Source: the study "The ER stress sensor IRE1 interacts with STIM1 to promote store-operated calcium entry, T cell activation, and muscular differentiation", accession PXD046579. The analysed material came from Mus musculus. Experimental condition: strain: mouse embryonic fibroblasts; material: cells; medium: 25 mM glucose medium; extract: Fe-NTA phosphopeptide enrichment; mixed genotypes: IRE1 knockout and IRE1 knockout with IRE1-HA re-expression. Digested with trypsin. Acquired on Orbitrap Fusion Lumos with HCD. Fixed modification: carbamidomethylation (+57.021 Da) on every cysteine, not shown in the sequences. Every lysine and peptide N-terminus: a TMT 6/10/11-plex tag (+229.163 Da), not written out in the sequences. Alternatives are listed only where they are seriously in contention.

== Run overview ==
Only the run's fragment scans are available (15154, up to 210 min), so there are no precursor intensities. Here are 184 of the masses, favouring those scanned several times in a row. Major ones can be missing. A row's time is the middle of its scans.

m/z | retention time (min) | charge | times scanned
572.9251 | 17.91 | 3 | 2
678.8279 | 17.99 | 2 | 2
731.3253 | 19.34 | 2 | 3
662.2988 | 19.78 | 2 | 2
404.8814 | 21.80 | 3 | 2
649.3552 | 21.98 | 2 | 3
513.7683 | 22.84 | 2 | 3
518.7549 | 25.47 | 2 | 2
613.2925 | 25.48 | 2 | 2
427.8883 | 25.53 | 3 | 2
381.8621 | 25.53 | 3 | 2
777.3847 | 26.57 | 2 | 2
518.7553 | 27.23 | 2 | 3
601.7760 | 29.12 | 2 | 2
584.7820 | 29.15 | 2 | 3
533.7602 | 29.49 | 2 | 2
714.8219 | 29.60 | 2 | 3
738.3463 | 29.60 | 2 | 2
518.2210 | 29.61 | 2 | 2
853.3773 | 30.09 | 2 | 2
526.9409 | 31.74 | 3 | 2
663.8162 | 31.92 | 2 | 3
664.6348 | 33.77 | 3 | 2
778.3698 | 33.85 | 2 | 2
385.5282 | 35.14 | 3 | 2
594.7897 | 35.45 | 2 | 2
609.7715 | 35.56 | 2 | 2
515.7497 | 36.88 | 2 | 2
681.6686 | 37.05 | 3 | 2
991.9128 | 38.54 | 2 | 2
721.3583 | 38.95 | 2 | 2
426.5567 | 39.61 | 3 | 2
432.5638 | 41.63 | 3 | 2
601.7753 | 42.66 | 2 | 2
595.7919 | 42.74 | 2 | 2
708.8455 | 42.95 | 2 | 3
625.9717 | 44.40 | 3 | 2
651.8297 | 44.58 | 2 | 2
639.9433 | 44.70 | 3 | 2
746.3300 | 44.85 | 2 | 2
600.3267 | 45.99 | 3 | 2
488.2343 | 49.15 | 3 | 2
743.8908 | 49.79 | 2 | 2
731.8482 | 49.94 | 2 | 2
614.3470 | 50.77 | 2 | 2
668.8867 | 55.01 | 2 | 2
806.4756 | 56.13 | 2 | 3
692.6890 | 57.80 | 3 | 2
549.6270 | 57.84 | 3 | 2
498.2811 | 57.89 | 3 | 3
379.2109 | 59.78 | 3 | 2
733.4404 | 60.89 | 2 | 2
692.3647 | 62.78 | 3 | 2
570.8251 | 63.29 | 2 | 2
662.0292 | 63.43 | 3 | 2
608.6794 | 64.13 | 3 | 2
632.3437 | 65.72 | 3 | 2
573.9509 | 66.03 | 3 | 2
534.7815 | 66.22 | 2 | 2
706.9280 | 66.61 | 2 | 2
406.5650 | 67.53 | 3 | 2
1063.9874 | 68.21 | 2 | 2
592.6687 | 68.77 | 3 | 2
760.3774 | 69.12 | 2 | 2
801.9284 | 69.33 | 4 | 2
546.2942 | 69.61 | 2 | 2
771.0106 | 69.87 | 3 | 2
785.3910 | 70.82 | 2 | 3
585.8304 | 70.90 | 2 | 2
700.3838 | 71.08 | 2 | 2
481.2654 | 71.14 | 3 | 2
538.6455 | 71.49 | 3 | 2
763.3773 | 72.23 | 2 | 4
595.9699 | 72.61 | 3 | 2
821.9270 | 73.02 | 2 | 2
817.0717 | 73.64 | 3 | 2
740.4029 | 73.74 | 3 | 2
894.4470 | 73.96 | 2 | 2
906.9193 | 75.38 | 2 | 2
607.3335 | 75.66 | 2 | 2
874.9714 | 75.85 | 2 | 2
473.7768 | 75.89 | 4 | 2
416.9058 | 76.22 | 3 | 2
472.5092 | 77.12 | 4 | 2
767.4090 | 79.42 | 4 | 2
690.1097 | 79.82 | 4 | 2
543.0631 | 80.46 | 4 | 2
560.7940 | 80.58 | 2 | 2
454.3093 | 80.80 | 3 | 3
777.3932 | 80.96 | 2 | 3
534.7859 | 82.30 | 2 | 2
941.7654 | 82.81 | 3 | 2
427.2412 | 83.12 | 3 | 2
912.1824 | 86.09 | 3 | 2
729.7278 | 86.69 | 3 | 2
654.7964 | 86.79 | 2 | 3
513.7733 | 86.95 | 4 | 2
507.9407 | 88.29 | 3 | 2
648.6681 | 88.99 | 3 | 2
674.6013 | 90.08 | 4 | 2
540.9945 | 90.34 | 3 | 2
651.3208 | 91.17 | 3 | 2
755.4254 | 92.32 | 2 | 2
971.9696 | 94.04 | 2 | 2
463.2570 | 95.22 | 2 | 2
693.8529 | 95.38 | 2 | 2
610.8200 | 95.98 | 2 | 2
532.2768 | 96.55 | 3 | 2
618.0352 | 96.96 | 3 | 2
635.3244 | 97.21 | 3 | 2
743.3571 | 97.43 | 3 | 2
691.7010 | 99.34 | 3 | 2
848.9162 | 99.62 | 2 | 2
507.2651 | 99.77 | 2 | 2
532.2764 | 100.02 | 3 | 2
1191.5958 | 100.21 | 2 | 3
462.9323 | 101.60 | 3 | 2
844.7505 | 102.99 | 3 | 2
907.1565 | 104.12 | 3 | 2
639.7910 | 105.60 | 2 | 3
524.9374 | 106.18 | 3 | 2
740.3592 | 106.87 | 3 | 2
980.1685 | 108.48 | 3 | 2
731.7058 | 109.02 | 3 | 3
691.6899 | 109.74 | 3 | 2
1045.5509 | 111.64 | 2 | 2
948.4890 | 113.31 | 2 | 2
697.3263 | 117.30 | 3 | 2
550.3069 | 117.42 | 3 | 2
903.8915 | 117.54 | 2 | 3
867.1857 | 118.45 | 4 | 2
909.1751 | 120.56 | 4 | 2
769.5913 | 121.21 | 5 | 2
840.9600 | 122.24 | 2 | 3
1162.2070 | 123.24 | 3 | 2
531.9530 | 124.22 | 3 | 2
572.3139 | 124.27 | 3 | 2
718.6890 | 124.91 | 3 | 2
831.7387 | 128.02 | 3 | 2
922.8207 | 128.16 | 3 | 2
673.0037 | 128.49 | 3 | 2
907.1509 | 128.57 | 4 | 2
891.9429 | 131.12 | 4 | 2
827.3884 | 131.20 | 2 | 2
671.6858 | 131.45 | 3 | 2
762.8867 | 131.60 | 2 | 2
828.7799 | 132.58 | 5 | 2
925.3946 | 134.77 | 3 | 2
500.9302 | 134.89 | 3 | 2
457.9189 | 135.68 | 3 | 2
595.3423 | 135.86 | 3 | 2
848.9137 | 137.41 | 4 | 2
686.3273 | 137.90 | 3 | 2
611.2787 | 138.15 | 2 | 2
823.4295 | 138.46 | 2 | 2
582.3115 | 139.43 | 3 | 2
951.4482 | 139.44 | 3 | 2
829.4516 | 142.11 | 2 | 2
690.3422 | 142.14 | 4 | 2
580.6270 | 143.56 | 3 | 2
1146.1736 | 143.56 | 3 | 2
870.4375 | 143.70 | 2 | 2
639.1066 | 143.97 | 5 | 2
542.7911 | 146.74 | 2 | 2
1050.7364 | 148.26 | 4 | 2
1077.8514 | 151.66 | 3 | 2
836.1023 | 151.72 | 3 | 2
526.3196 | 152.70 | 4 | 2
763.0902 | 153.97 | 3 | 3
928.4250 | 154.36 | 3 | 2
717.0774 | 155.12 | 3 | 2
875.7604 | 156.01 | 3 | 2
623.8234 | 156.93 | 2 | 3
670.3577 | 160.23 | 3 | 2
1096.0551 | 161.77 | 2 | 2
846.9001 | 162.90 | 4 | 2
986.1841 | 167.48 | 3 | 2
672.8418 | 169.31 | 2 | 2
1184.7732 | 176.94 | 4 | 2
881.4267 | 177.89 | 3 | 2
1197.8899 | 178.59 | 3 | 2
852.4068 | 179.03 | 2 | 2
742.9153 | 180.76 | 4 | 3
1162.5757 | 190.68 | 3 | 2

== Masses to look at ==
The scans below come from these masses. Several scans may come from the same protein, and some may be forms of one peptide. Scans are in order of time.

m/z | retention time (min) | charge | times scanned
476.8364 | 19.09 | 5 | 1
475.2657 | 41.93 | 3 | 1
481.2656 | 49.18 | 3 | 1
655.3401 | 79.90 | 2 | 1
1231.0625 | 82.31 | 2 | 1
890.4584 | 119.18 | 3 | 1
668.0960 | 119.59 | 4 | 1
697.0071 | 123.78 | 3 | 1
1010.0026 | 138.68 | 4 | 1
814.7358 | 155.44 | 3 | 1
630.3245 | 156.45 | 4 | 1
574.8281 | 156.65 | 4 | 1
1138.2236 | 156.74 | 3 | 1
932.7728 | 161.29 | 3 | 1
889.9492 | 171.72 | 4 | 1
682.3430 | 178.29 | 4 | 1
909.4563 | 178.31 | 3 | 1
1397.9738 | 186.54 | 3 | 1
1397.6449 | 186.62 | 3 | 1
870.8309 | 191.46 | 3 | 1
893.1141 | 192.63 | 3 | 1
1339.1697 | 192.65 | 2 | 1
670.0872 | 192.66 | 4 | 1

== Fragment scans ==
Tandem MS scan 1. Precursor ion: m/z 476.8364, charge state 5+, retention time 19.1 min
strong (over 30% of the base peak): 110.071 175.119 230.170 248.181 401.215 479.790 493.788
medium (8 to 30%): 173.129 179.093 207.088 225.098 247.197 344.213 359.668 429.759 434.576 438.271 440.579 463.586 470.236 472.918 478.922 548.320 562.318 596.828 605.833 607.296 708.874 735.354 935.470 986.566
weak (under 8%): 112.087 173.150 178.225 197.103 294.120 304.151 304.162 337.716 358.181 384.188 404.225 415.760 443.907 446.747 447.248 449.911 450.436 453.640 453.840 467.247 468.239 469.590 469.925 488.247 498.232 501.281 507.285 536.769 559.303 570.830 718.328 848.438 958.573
Candidates: unknown

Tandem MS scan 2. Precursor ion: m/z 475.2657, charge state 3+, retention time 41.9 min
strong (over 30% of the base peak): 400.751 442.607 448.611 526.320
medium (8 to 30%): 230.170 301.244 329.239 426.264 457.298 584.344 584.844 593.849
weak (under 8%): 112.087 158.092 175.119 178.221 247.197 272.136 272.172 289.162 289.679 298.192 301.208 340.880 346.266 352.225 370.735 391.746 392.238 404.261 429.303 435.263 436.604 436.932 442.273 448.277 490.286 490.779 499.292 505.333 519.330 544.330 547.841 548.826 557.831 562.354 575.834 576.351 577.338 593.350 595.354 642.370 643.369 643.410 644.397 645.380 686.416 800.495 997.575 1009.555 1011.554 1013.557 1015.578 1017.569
Candidates:
* VQS(+79.97)PGKGGR	99%
Source protein: AT-rich interactive domain-containing protein 4B (Arid4b, A2CG63)
Labelled peaks: {"112.087": "imm R-NH3", "158.092": "y1-NH3", "175.119": "y1", "230.170": "tag ion", "272.136": "y3-NH3", "289.162": "y3", "301.244": "a1", "329.239": "b1", "352.225": "y5 2+", "392.238": "y6-NH3 2+", "400.751": "y6 2+", "429.303": "a2", "435.263": "y7-H3PO4 2+", "442.607": "precursor-H3PO4 3+", "457.298": "b2", "499.292": "y8-H3PO4 2+", "519.330": "b6-H3PO4 2+", "526.320": "b3-H3PO4", "547.841": "b7-H3PO4 2+", "576.351": "b8-H3PO4 2+", "686.416": "y5-NH3", "800.495": "y6", "997.575": "y8-H3PO4"}

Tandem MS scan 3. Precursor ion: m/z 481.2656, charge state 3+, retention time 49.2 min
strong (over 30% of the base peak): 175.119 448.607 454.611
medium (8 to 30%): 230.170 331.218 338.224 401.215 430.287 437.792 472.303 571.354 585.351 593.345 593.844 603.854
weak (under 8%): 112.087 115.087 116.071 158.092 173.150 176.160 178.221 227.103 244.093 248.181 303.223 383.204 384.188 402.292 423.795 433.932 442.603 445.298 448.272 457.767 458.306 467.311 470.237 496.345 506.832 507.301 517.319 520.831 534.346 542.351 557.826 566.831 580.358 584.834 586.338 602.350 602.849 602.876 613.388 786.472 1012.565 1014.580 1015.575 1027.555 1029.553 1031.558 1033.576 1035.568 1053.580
Candidates:
* TVSKS(+79.97)PER	99%
Source protein: AT-rich interactive domain-containing protein 4B (Arid4b, A2CG63)
Labelled peaks: {"112.087": "imm R-NH3", "158.092": "y1-NH3", "175.119": "y1", "227.103": "internal-PE", "230.170": "tag ion", "303.223": "a1", "331.218": "b1", "383.204": "y3-H2O", "384.188": "y3-NH3", "401.215": "y3", "402.292": "a2", "430.287": "b2", "437.792": "b4 2+", "445.298": "internal-SK", "448.607": "precursor-H3PO4 3+", "457.767": "y6-H3PO4 2+", "470.237": "y4-H3PO4", "472.303": "b5-H3PO4 2+", "507.301": "y7-H3PO4 2+", "517.319": "b3", "520.831": "b6-H3PO4 2+", "585.351": "b7-H3PO4 2+"}

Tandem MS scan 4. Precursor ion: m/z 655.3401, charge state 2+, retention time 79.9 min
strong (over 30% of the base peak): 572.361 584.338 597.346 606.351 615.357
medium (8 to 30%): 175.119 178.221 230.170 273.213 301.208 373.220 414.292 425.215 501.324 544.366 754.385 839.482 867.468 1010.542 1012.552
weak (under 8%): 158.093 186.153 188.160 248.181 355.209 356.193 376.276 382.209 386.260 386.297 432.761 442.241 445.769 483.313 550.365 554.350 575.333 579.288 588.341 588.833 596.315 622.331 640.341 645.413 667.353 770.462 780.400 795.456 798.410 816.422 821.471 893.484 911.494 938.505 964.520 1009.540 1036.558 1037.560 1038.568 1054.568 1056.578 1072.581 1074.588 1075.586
Candidates:
* AISAPTS(+79.97)PTR	99%
Source protein: Mitochondrial dynamics protein MID51 (Mief1, Q8BGV8)
Labelled peaks: {"158.093": "y1-NH3", "175.119": "y1", "230.170": "tag ion", "273.213": "a1", "301.208": "b1", "355.209": "y3-H2O", "356.193": "y3-NH3", "373.220": "y3", "386.297": "a2", "414.292": "b2", "442.241": "y4-H3PO4", "483.313": "b3-H2O", "501.324": "b3", "544.366": "a4", "554.350": "b4-H2O", "572.361": "b4", "606.351": "precursor-H3PO4 2+", "640.341": "y6-H3PO4", "770.462": "b6", "798.410": "y8-H3PO4", "839.482": "b7-H3PO4", "911.494": "y9-H3PO4"}

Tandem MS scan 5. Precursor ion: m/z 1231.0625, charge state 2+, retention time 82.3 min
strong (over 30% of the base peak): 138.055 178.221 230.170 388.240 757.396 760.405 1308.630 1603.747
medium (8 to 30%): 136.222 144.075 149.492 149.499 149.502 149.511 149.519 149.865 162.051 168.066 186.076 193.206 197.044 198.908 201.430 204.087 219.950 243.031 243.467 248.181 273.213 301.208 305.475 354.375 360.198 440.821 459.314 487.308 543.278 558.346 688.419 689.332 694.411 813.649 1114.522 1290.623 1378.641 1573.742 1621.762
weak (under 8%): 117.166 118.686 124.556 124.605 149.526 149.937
Candidates:
* ASVASDPES(+79.97)PPGGNEPAAASGQR	90%
Source protein: mRNA cap guanine-N(7) methyltransferase (Rnmt, Q9D0L8)
Labelled peaks: {"230.170": "tag ion", "273.213": "a1", "301.208": "b1", "360.198": "y3", "388.240": "b2", "459.314": "a3", "487.308": "b3", "558.346": "b4", "689.332": "y15-H3PO4 2+", "757.396": "y8", "760.405": "b6", "1114.522": "y12", "1290.623": "y14-H2O", "1308.630": "y14", "1603.747": "y17-H3PO4"}

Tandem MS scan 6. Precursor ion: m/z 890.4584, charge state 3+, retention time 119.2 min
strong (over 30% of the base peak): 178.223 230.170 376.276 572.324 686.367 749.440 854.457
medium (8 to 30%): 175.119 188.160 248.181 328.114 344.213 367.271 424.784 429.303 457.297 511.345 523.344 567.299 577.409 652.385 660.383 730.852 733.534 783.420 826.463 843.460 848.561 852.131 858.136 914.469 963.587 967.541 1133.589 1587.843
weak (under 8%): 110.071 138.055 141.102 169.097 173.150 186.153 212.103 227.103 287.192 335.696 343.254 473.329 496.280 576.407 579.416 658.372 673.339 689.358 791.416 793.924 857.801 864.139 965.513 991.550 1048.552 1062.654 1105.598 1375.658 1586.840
Candidates:
* GGIDNPAITS(+79.97)DQEVDDKK	65%
* GGIDNPAIT(+79.97)SDQEVDDKK	30%
Too few site-determining ions to place the modification firmly.
Source protein: Rho GTPase-activating protein 5 (Arhgap5, P97393)
Labelled peaks, assuming the first: {"230.170": "tag ion", "287.192": "b1", "344.213": "b2", "367.271": "y2 2+", "376.276": "y1", "424.784": "y3 2+", "429.303": "a3", "457.297": "b3", "572.324": "b4", "658.372": "a5", "660.383": "y7 2+", "686.367": "b5", "733.534": "y2", "783.420": "b6", "826.463": "a7", "848.561": "y3", "854.457": "b7", "857.801": "precursor-H3PO4 3+", "858.136": "precursor-H3PO4 3+ iso1", "963.587": "y4", "967.541": "b8", "1062.654": "y5"}

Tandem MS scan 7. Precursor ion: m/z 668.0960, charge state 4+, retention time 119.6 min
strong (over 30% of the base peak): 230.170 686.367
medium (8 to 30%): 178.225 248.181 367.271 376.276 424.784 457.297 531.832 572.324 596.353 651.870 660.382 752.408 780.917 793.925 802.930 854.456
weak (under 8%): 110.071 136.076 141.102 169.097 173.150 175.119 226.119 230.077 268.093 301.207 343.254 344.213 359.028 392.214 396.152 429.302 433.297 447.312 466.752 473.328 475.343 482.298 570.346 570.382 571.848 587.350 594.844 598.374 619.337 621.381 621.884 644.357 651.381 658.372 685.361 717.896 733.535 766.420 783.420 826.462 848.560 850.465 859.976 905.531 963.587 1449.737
Candidates:
* GGIDNPAITS(+79.97)DQEVDDKK	90%
* GGIDNPAIT(+79.97)SDQEVDDKK	10%
Too few site-determining ions to place the modification firmly.
Source protein: Rho GTPase-activating protein 5 (Arhgap5, P97393)
Labelled peaks, assuming the first: {"141.102": "internal-PA-CO", "169.097": "internal-PA", "230.077": "internal-DN", "230.170": "tag ion", "344.213": "b2", "367.271": "y2 2+", "376.276": "y1", "424.784": "y3 2+", "429.302": "a3", "457.297": "b3", "482.298": "y4 2+", "531.832": "y5 2+", "572.324": "b4", "587.350": "y6-H2O 2+", "596.353": "y6 2+", "651.381": "y7-H2O 2+", "651.870": "y7-NH3 2+", "658.372": "a5", "660.382": "y7 2+", "686.367": "b5", "717.896": "y8 2+", "733.535": "y2", "752.408": "y9-H3PO4 2+", "783.420": "b6", "802.930": "y10-H3PO4 2+", "826.462": "a7", "848.560": "y3", "854.456": "b7", "963.587": "y4"}

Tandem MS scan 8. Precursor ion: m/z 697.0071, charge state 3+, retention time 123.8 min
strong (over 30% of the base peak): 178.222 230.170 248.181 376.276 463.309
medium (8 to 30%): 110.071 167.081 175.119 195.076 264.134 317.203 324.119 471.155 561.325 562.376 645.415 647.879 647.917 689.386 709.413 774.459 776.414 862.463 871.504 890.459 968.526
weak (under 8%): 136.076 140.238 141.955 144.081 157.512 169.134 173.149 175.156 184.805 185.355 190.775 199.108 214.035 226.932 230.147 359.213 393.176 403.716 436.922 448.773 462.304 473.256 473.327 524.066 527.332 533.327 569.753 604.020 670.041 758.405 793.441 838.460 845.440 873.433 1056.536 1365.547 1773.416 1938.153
Candidates:
* SPFQSNPS(+79.97)PEM(+15.99)VSK	99%
Source protein: AT-rich interactive domain-containing protein 4B (Arid4b, A2CG63)
Labelled peaks: {"230.170": "tag ion", "317.203": "b1", "376.276": "y1", "463.309": "y2", "533.327": "a3", "561.325": "b3", "562.376": "y3", "645.415": "y4-CH4SO", "689.386": "b4", "709.413": "y4", "758.405": "b5-H2O", "774.459": "y5-CH4SO", "776.414": "b5", "838.460": "y5", "862.463": "a6", "871.504": "y6-CH4SO", "873.433": "b6-NH3", "890.459": "b6", "1056.536": "b8-H3PO4"}

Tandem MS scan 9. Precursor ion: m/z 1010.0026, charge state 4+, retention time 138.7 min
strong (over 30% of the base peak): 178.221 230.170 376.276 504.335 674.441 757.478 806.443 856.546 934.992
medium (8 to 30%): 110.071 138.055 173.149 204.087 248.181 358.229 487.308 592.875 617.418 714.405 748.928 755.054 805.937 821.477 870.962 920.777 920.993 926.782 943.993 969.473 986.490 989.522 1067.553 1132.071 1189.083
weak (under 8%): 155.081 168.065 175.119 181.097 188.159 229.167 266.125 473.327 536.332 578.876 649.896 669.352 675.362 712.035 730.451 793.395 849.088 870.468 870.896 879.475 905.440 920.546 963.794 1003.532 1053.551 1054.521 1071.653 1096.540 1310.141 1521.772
Candidates:
* QLQDKLNES(+79.97)DEQHQENEGTNQLVM(+15.99)GIQK	99%
Source protein: Transcription initiation factor TFIID subunit 7 (Taf7, Q9R1C0)
Labelled peaks: {"110.071": "imm H", "230.170": "tag ion", "266.125": "internal-QH", "358.229": "b1", "376.276": "y1", "487.308": "y2-NH3", "504.335": "y2", "536.332": "b5 2+", "592.875": "b6 2+", "617.418": "y3", "649.896": "b7 2+", "674.441": "y4", "714.405": "b4", "748.928": "b9-H3PO4 2+", "757.478": "y5-CH4SO", "806.443": "b10-H3PO4 2+", "821.477": "y5", "856.546": "y6-CH4SO", "870.962": "b11-H3PO4 2+", "920.546": "y6", "934.992": "b12-H3PO4 2+", "1067.553": "b14-H3PO4 2+", "1071.653": "b5", "1132.071": "b15-H3PO4 2+", "1189.083": "b16-H3PO4 2+"}

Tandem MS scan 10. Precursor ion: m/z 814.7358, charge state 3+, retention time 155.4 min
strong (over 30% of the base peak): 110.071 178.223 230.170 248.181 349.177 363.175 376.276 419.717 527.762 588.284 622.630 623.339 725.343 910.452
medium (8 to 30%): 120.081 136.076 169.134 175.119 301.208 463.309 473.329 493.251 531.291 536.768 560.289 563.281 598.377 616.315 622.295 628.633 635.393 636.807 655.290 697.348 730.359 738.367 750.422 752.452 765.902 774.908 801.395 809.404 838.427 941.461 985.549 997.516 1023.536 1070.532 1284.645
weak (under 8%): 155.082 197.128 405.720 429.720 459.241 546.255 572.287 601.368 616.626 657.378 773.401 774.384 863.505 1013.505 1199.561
Candidates:
* DNEHIFSAEFITADCSK	99%
Source protein: mRNA cap guanine-N(7) methyltransferase (Rnmt, Q9D0L8)
Labelled peaks: {"110.071": "imm H", "120.081": "imm F", "230.170": "tag ion", "363.175": "b4 2+", "376.276": "y1", "419.717": "b5 2+", "459.241": "b2", "463.309": "y2", "493.251": "b6 2+", "527.762": "b7-H2O 2+", "536.768": "b7 2+", "560.289": "a3", "563.281": "b8-H2O 2+", "572.287": "b8 2+", "588.284": "b3", "623.339": "y3", "636.807": "b9 2+", "697.348": "a4", "725.343": "b4", "738.367": "y4", "809.404": "y5", "838.427": "b5", "910.452": "y6", "1023.536": "y7"}

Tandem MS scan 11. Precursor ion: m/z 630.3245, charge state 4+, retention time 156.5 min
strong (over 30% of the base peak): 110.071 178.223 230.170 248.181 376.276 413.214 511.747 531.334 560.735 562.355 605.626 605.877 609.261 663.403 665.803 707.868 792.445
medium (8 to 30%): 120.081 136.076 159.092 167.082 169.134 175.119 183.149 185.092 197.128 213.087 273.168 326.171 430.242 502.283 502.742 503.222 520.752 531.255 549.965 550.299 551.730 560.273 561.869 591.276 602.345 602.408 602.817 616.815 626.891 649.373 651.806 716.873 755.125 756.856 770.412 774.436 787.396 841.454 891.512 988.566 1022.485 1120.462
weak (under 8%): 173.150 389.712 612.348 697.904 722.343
Candidates:
* HRGS(+79.97)EEDPLLSPVETWK	99%
Source protein: Rho GTPase-activating protein 5 (Arhgap5, P97393)
Labelled peaks: {"110.071": "imm H", "159.092": "imm W", "167.082": "internal-SP-H2O", "169.134": "internal-PV-CO", "185.092": "internal-SP", "197.128": "internal-PV", "213.087": "internal-DP", "230.170": "tag ion", "273.168": "y2-NH3 2+", "326.171": "internal-DPL", "376.276": "y1", "389.712": "b5-H3PO4 2+", "503.222": "b6 2+", "511.747": "b7-H3PO4 2+", "551.730": "b7-H2O 2+", "560.273": "b8-H3PO4 2+", "560.735": "b7 2+", "562.355": "y2", "609.261": "b8 2+", "616.815": "b9-H3PO4 2+", "649.373": "b4-H3PO4", "663.403": "y3", "665.803": "b9 2+", "716.873": "b11-H3PO4 2+", "722.343": "b10 2+", "756.856": "b11-H2O 2+", "774.436": "y4-H2O", "792.445": "y4", "891.512": "y5", "988.566": "y6", "1022.485": "b7-H3PO4", "1120.462": "b7"}

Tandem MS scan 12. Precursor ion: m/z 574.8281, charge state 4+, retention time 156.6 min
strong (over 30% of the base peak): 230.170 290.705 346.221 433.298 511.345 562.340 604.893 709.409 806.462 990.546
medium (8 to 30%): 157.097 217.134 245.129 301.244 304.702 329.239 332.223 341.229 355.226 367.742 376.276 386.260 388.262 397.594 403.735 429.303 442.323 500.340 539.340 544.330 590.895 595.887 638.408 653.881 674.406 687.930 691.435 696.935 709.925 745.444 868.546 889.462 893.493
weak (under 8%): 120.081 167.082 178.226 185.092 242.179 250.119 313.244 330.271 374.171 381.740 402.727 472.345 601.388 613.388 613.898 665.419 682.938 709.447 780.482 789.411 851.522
Candidates:
* VLS(+79.97)PTAAKPSPFEGK	99%
Source protein: Serine/threonine-protein phosphatase 1 regulatory subunit 10 (Ppp1r10, Q80W00)
Labelled peaks: {"120.081": "imm F", "157.097": "internal-PS-CO", "167.082": "internal-PS-H2O", "185.092": "internal-PS", "217.134": "internal-PF-CO", "230.170": "tag ion", "245.129": "internal-PF", "301.244": "a1", "329.239": "b1", "374.171": "internal-PFE", "376.276": "y1", "403.735": "y5 2+", "429.303": "internal-AK", "433.298": "y2", "442.323": "b2", "500.340": "internal-AAK", "511.345": "b3-H3PO4", "544.330": "y3-H2O", "562.340": "y3", "601.388": "internal-TAAK", "604.893": "b8-H3PO4 2+", "613.388": "internal-AKPS", "653.881": "b8 2+", "674.406": "y8 2+", "696.935": "b10-H3PO4 2+", "709.409": "y4", "709.447": "b5-H3PO4", "709.925": "y9 2+", "745.444": "y10 2+", "780.482": "b6-H3PO4", "789.411": "b5-H2O", "806.462": "y5", "851.522": "b7-H3PO4", "893.493": "y6", "990.546": "y7"}

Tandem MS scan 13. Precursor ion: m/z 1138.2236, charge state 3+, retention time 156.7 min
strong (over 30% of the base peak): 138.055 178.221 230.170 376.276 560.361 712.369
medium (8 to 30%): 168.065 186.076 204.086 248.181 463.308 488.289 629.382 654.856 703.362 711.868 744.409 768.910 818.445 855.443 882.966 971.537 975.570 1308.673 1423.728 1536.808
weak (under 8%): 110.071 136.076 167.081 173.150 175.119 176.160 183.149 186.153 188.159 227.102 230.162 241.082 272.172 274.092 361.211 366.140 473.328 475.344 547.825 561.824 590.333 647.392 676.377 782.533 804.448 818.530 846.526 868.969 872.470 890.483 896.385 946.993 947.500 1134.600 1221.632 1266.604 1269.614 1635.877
Candidates:
* MQKEFGEDLVEQNSSYVQDS(+79.97)PSK	99%
Source protein: mRNA cap guanine-N(7) methyltransferase (Rnmt, Q9D0L8)
Labelled peaks: {"136.076": "imm Y", "230.170": "tag ion", "272.172": "y3-NH3 2+", "361.211": "b1", "376.276": "y1", "463.308": "y2", "488.289": "b4 2+", "560.361": "y3", "561.824": "b5 2+", "590.333": "b6 2+", "629.382": "y4-H3PO4", "654.856": "b7 2+", "703.362": "b8-H2O 2+", "712.369": "b8 2+", "744.409": "y5-H3PO4", "768.910": "b9 2+", "818.445": "b10 2+", "818.530": "a3", "846.526": "b3", "872.470": "y6-H3PO4", "882.966": "b11 2+", "946.993": "b12 2+", "947.500": "b12 2+ iso1", "971.537": "y7-H3PO4", "975.570": "b4", "1134.600": "y8-H3PO4", "1221.632": "y9-H3PO4", "1308.673": "y10-H3PO4", "1423.728": "b8", "1536.808": "b9", "1635.877": "b10"}

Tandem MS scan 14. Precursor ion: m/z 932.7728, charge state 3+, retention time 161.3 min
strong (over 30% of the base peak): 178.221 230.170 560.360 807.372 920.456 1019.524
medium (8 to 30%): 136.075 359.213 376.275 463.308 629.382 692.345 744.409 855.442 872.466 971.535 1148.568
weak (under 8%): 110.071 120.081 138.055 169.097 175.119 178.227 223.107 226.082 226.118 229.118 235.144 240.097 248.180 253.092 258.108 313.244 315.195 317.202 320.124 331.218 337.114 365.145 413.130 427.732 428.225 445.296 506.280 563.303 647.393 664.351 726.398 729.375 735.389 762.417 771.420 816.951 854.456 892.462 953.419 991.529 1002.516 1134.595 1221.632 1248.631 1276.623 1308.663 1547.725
Relative to scan 13, this peptide measures about 616.35 Da lighter. Shared peaks include that scan's y1, y2 and y3. Shifted by that mass: that scan's b4 to 359.213 (b1 here), b8 to 807.372 (b5 here), b9 to 920.456 (b6 here), b10 to 1019.524 (b7 here).
Candidates:
* EFGEDLVEQNSSYVQDS(+79.97)PSK	99%
Source protein: mRNA cap guanine-N(7) methyltransferase (Rnmt, Q9D0L8)
Labelled peaks: {"120.081": "imm F", "136.075": "imm Y", "229.118": "internal-DL", "230.170": "tag ion", "240.097": "internal-EQ-H2O", "258.108": "internal-EQ", "315.195": "y4-H3PO4 2+", "331.218": "a1", "359.213": "b1", "376.275": "y1", "445.296": "y2-H2O", "463.308": "y2", "506.280": "b2", "560.360": "y3", "563.303": "b3", "629.382": "y4-H3PO4", "664.351": "a4", "692.345": "b4", "744.409": "y5-H3PO4", "807.372": "b5", "872.466": "y6-H3PO4", "892.462": "a6", "920.456": "b6", "953.419": "y6-NH3", "971.535": "y7-H3PO4", "991.529": "a7", "1019.524": "b7", "1134.595": "y8-H3PO4", "1148.568": "b8", "1221.632": "y9-H3PO4", "1248.631": "a9", "1276.623": "b9", "1308.663": "y10-H3PO4"}

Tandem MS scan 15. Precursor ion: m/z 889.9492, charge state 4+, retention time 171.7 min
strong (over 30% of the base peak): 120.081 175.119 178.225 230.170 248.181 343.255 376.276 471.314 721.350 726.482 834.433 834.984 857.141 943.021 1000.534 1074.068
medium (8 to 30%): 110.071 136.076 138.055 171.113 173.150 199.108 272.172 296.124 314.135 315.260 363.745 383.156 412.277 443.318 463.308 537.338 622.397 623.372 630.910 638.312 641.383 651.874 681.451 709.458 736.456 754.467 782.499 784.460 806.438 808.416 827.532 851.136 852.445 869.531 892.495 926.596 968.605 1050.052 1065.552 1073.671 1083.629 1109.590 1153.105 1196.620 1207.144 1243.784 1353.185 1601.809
Candidates:
* S(+79.97)LQTLPTDSSAFDTDTFCPPRPKPLAR	99%
Source protein: Mitochondrial dynamics protein MID51 (Mief1, Q8BGV8)
Labelled peaks: {"120.081": "imm F", "171.113": "internal-PT-CO", "175.119": "y1", "199.108": "internal-PT", "230.170": "tag ion", "296.124": "internal-PTD-H2O", "314.135": "internal-PTD", "412.277": "b2-H3PO4", "622.397": "y9-NH3 2+", "630.910": "y9 2+", "638.312": "b3", "641.383": "b4-H3PO4", "721.350": "b4-H2O", "754.467": "b5-H3PO4", "784.460": "y11 2+", "834.433": "b5-H2O", "834.984": "y12 2+", "852.445": "b5", "892.495": "y13 2+", "943.021": "y14 2+", "1000.534": "y15 2+", "1065.552": "y16-NH3 2+", "1074.068": "y16 2+", "1109.590": "y17 2+", "1153.105": "y18 2+", "1196.620": "y19 2+", "1243.784": "y9-NH3", "1353.185": "y22 2+"}

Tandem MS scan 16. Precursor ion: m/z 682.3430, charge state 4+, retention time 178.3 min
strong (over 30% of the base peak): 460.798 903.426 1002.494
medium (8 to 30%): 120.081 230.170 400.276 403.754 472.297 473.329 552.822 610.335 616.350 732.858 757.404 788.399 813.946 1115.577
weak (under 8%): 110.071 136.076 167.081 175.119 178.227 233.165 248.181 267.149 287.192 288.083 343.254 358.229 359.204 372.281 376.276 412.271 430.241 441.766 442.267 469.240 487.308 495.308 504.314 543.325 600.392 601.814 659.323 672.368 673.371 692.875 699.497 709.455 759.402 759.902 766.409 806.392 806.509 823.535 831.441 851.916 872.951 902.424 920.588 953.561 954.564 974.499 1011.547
Candidates:
* GISEGDDVLFFDDS(+79.97)PPPRPK	99%
Source protein: Protein MCM10 homolog (Mcm10, Q0VBD2)
Labelled peaks: {"120.081": "imm F", "230.170": "tag ion", "287.192": "b1", "288.083": "internal-GDD", "372.281": "a2", "376.276": "y1", "400.276": "b2", "403.754": "y5-NH3 2+", "412.271": "y5 2+", "460.798": "y6 2+", "473.329": "y2", "487.308": "b3", "495.308": "y7-H3PO4 2+", "552.822": "y8-H3PO4 2+", "601.814": "y8 2+", "610.335": "y9-H3PO4 2+", "616.350": "b4", "659.323": "y9 2+", "673.371": "b5", "709.455": "y4-NH3", "732.858": "y10 2+", "757.404": "y11-H3PO4 2+", "788.399": "b6", "806.392": "y11 2+", "806.509": "y5-NH3", "813.946": "y12-H3PO4 2+", "823.535": "y5", "903.426": "b7", "920.588": "y6", "974.499": "a8", "1002.494": "b8", "1115.577": "b9"}

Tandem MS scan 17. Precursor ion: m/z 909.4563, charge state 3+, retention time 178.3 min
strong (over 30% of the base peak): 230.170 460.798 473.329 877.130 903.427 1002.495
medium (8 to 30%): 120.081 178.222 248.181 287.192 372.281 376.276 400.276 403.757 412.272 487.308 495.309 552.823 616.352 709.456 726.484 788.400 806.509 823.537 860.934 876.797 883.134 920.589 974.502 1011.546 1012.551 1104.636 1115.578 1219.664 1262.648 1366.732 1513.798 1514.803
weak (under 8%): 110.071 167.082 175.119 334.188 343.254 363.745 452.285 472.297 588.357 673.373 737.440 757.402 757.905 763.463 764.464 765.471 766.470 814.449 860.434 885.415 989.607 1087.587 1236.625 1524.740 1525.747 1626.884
The same neutral mass as scan 16, at another charge and at about the same time. Shared peaks include scan 16's b8, b9, y1, y2, y5, y5 2+, y6 and y6 2+.
Candidates:
* GISEGDDVLFFDDS(+79.97)PPPRPK	99%
Source protein: Protein MCM10 homolog (Mcm10, Q0VBD2)
Labelled peaks: {"120.081": "imm F", "230.170": "tag ion", "287.192": "b1", "363.745": "y4 2+", "372.281": "a2", "376.276": "y1", "400.276": "b2", "403.757": "y5-NH3 2+", "412.272": "y5 2+", "452.285": "y6-NH3 2+", "460.798": "y6 2+", "473.329": "y2", "487.308": "b3", "495.309": "y7-H3PO4 2+", "552.823": "y8-H3PO4 2+", "588.357": "a4", "616.352": "b4", "673.373": "b5", "709.456": "y4-NH3", "726.484": "y4", "757.402": "y11-H3PO4 2+", "757.905": "y11-H3PO4 2+ iso1", "788.400": "b6", "806.509": "y5-NH3", "823.537": "y5", "876.797": "precursor-H3PO4 3+", "877.130": "precursor-H3PO4 3+ iso1", "885.415": "b7-H2O", "903.427": "b7", "920.589": "y6", "974.502": "a8", "989.607": "y7-H3PO4", "1002.495": "b8", "1087.587": "y7", "1104.636": "y8-H3PO4", "1115.578": "b9", "1219.664": "y9-H3PO4", "1262.648": "b10", "1366.732": "y10-H3PO4", "1513.798": "y11-H3PO4", "1514.803": "y11-H3PO4 iso1", "1524.740": "b12", "1525.747": "b12 iso1", "1626.884": "y12-H3PO4"}

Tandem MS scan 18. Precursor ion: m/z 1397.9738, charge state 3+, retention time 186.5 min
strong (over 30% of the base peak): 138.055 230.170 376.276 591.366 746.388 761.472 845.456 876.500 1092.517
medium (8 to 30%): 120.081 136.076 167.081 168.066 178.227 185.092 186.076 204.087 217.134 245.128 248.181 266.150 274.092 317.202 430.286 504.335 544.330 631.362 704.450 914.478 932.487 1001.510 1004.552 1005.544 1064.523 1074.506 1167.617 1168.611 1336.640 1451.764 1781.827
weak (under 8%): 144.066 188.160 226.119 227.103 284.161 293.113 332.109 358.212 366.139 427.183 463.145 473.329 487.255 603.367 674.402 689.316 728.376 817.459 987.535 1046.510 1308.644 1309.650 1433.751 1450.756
Candidates:
* SLNSDVSCPFLESDLAYS(+79.97)DDDTPSVYEN(+0.98)GLSQK	90%
Source protein: ATPase family AAA domain-containing protein 2 (Atad2, Q8CDM1)
Labelled peaks: {"120.081": "imm F", "136.076": "imm Y", "167.081": "internal-PS-H2O", "185.092": "internal-PS", "217.134": "internal-PF-CO", "230.170": "tag ion", "245.128": "internal-PF", "266.150": "internal-PSV-H2O", "284.161": "internal-PSV", "293.113": "internal-YE", "317.202": "b1", "332.109": "internal-ESD", "358.212": "internal-PFL", "376.276": "y1", "430.286": "b2", "487.255": "internal-PFLE", "504.335": "y2", "544.330": "b3", "591.366": "y3", "603.367": "a4", "631.362": "b4", "689.316": "internal-PFLESD", "704.450": "y4", "728.376": "b5-H2O", "746.388": "b5", "761.472": "y5", "817.459": "a6", "845.456": "b6", "876.500": "y6", "914.478": "b7-H2O", "932.487": "b7", "987.535": "y7-H2O", "1005.544": "y7", "1064.523": "a8", "1074.506": "b8-H2O", "1092.517": "b8", "1168.611": "y8", "1308.644": "a10", "1309.650": "a10 iso1", "1336.640": "b10", "1433.751": "y11-H2O", "1451.764": "y11"}

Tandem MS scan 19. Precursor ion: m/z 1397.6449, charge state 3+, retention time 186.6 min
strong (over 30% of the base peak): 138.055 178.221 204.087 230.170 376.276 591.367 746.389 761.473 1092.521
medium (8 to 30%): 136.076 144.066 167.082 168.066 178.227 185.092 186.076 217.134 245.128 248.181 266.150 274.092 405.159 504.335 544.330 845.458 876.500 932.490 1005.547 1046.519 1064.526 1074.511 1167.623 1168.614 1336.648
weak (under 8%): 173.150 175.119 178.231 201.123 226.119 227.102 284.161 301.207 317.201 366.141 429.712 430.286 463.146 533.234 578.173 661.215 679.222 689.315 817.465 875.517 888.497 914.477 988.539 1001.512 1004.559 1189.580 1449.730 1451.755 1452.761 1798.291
Candidates:
* SLNSDVSCPFLESDLAYSDDDT(+79.97)PSVYENGLSQK	40%
* SLNSDVSCPFLESDLAYSDDDTPS(+79.97)VYENGLSQK	20%
* SLNSDVSCPFLES(+79.97)DLAYSDDDTPSVYENGLSQK	15%
* SLNSDVSCPFLESDLAYS(+79.97)DDDTPSVYENGLSQK	15%
Too few site-determining ions to place the modification firmly.
Source protein: ATPase family AAA domain-containing protein 2 (Atad2, Q8CDM1)
Labelled peaks, assuming the first: {"136.076": "imm Y", "230.170": "tag ion", "266.150": "internal-PSV-H2O", "284.161": "internal-PSV", "317.201": "b1", "376.276": "y1", "405.159": "internal-CPF", "430.286": "b2", "504.335": "y2", "544.330": "b3", "591.367": "y3", "689.315": "internal-PFLESD", "746.389": "b5", "761.473": "y5", "817.465": "a6", "845.458": "b6", "875.517": "y6", "914.477": "b7-H2O", "932.490": "b7", "1004.559": "y7", "1064.526": "a8", "1074.511": "b8-H2O", "1092.521": "b8", "1167.623": "y8", "1189.580": "b9", "1336.648": "b10", "1449.730": "b11"}

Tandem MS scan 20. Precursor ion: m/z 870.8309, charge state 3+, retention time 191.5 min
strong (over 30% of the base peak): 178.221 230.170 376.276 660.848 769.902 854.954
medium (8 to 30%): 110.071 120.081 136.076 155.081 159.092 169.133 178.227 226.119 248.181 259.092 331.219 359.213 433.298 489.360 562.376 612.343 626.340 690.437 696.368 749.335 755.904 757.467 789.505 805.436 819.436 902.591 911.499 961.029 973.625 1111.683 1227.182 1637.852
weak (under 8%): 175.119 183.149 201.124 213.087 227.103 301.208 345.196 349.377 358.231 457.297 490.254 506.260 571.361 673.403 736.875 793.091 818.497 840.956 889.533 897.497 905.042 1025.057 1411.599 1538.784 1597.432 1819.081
Candidates:
* EMSGDVKDAFVAIVQSVK	99%
Source protein: Annexin A6 (Anxa6, P14824)
Labelled peaks: {"120.081": "imm F", "230.170": "tag ion", "331.219": "a1", "359.213": "b1", "376.276": "y1", "490.254": "b2", "562.376": "y3", "660.848": "b8 2+", "673.403": "y4-NH3", "690.437": "y4", "696.368": "b9 2+", "749.335": "b5", "769.902": "b10 2+", "789.505": "y5", "819.436": "b11 2+", "854.954": "b12 2+", "902.591": "y6", "911.499": "b13 2+", "961.029": "b14 2+", "973.625": "y7", "1025.057": "b15 2+", "1538.784": "b10", "1637.852": "b11"}

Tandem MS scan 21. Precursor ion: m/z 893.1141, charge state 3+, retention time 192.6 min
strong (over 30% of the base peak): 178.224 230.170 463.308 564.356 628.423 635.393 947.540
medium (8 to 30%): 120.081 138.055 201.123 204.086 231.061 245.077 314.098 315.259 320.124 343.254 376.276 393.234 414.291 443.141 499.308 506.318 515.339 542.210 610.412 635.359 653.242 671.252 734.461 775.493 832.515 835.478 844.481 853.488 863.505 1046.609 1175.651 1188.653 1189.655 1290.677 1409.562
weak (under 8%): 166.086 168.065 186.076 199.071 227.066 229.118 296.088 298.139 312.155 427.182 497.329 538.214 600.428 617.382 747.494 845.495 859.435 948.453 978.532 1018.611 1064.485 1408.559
Candidates:
* LATLFGDVEDLT(+79.97)DDEVATSK	99%
Source protein: Protein MCM10 homolog (Mcm10, Q0VBD2)
Labelled peaks: {"120.081": "imm F", "201.123": "internal-VE-CO", "227.066": "internal-ED-H2O", "229.118": "internal-VE", "230.170": "tag ion", "231.061": "internal-DD", "245.077": "internal-ED", "315.259": "a1", "320.124": "internal-FGD", "343.254": "b1", "376.276": "y1", "414.291": "b2", "463.308": "y2", "497.329": "b3-H2O", "515.339": "b3", "564.356": "y3", "600.428": "a4", "610.412": "b4-H2O", "617.382": "y4-H2O", "628.423": "b4", "635.393": "y4", "734.461": "y5", "747.494": "a5", "775.493": "b5", "832.515": "b6", "845.495": "y6-H2O", "863.505": "y6", "947.540": "b7", "978.532": "y7", "1018.611": "a8", "1046.609": "b8", "1175.651": "b9", "1290.677": "b10"}

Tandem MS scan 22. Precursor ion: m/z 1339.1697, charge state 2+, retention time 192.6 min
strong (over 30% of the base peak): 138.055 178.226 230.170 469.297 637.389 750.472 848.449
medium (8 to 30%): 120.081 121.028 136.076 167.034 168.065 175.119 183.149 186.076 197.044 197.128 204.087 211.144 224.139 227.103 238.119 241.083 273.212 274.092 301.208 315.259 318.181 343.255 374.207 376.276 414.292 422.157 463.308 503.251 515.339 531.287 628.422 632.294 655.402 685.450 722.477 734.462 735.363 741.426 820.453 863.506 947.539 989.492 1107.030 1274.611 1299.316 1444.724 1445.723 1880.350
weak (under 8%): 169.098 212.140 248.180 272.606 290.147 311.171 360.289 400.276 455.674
The same neutral mass as scan 21, in a different charge state and at about the same time. Shared peaks include scan 21's b2, b3, b4, b7, y1, y2, y5 and y6.
Candidates:
* LATLFGDVEDLT(+79.97)DDEVATSK	90%
Source protein: Protein MCM10 homolog (Mcm10, Q0VBD2)
Labelled peaks: {"120.081": "imm F", "230.170": "tag ion", "315.259": "a1", "343.255": "b1", "376.276": "y1", "414.292": "b2", "463.308": "y2", "515.339": "b3", "628.422": "b4", "734.462": "y5", "863.506": "y6", "947.539": "b7"}

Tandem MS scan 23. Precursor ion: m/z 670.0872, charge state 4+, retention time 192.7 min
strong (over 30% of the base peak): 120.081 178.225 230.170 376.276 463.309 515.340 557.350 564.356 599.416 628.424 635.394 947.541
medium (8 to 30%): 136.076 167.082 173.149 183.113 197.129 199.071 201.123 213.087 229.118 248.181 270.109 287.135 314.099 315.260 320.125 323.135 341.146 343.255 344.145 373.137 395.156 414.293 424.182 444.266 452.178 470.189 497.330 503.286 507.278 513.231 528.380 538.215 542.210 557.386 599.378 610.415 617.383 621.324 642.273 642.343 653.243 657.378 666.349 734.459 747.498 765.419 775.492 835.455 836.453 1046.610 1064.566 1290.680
Same neutral mass as scan 21, at another charge and at about the same time. Shared peaks include that scan's b7, b8, b10, y1, y2, y3, y4 and y5.
Candidates:
* LATLFGDVEDLT(+79.97)DDEVATSK	99%
Source protein: Protein MCM10 homolog (Mcm10, Q0VBD2)
Labelled peaks: {"120.081": "imm F", "201.123": "internal-VE-CO", "229.118": "internal-VE", "230.170": "tag ion", "315.260": "a1", "320.125": "internal-FGD", "343.255": "b1", "344.145": "internal-DVE", "376.276": "y1", "414.293": "b2", "463.309": "y2", "497.330": "b3-H2O", "515.340": "b3", "564.356": "y3", "610.415": "b4-H2O", "617.383": "y4-H2O", "628.424": "b4", "635.394": "y4", "734.459": "y5", "747.498": "a5", "775.492": "b5", "947.541": "b7", "1046.610": "b8", "1290.680": "b10"}

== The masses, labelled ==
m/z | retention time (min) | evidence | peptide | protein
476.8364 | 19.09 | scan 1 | not assigned | -
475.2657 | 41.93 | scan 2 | VQS(+79.97)PGKGGR | Arid4b
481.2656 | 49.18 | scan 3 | TVSKS(+79.97)PER | Arid4b
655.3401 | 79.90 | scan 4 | AISAPTS(+79.97)PTR | Mief1
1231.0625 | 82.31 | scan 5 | ASVASDPES(+79.97)PPGGNEPAAASGQR | Rnmt
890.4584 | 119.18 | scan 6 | GGIDNPAITS(+79.97)DQEVDDKK (site uncertain) | Arhgap5
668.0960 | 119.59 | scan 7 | GGIDNPAITS(+79.97)DQEVDDKK (site uncertain) | Arhgap5
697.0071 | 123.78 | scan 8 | SPFQSNPS(+79.97)PEM(+15.99)VSK | Arid4b
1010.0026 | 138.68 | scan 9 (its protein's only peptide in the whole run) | QLQDKLNES(+79.97)DEQHQENEGTNQLVM(+15.99)GIQK | Taf7 (rests on one peptide)
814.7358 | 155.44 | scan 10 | DNEHIFSAEFITADCSK | Rnmt
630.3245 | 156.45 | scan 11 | HRGS(+79.97)EEDPLLSPVETWK | Arhgap5
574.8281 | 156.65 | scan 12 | VLS(+79.97)PTAAKPSPFEGK | Ppp1r10
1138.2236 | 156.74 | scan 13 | MQKEFGEDLVEQNSSYVQDS(+79.97)PSK | Rnmt
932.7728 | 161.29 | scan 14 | EFGEDLVEQNSSYVQDS(+79.97)PSK | Rnmt
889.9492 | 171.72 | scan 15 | S(+79.97)LQTLPTDSSAFDTDTFCPPRPKPLAR | Mief1
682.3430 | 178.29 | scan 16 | GISEGDDVLFFDDS(+79.97)PPPRPK | Mcm10
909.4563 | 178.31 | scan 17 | GISEGDDVLFFDDS(+79.97)PPPRPK | Mcm10
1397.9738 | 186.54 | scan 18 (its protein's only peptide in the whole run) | SLNSDVSCPFLESDLAYS(+79.97)DDDTPSVYEN(+0.98)GLSQK | Atad2 (rests on one peptide)
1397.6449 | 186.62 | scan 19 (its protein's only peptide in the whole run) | SLNSDVSCPFLESDLAYSDDDT(+79.97)PSVYENGLSQK (site uncertain) | Atad2 (rests on one peptide)
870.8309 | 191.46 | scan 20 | EMSGDVKDAFVAIVQSVK | Anxa6
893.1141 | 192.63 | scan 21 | LATLFGDVEDLT(+79.97)DDEVATSK | Mcm10
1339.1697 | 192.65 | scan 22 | LATLFGDVEDLT(+79.97)DDEVATSK | Mcm10
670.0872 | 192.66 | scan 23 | LATLFGDVEDLT(+79.97)DDEVATSK | Mcm10

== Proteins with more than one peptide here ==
- Scans 2, 3 and 8: 3 peptides of AT-rich interactive domain-containing protein 4B (Arid4b, A2CG63). These scans cover residues 668-681, 774-781 and 1190-1198 of its 1314 residues.
- Scans 4 and 15: 2 peptides of Mitochondrial dynamics protein MID51 (Mief1, Q8BGV8). These scans cover residues 53-62 and 94-120 of its 463 residues.
- Scans 5, 10, 13 and 14: 4 peptides of mRNA cap guanine-N(7) methyltransferase (Rnmt, Q9D0L8). These scans cover residues 7-29, 45-67 and 237-253 of its 465 residues.
- Scans 6, 7 and 11: 2 peptides of Rho GTPase-activating protein 5 (Arhgap5, P97393). These scans cover residues 1193-1227 of its 1503 residues.
- Scans 16, 17, 21, 22 and 23: 2 peptides of Protein MCM10 homolog (Mcm10, Q0VBD2). These scans cover residues 74-93 and 643-662 of its 885 residues.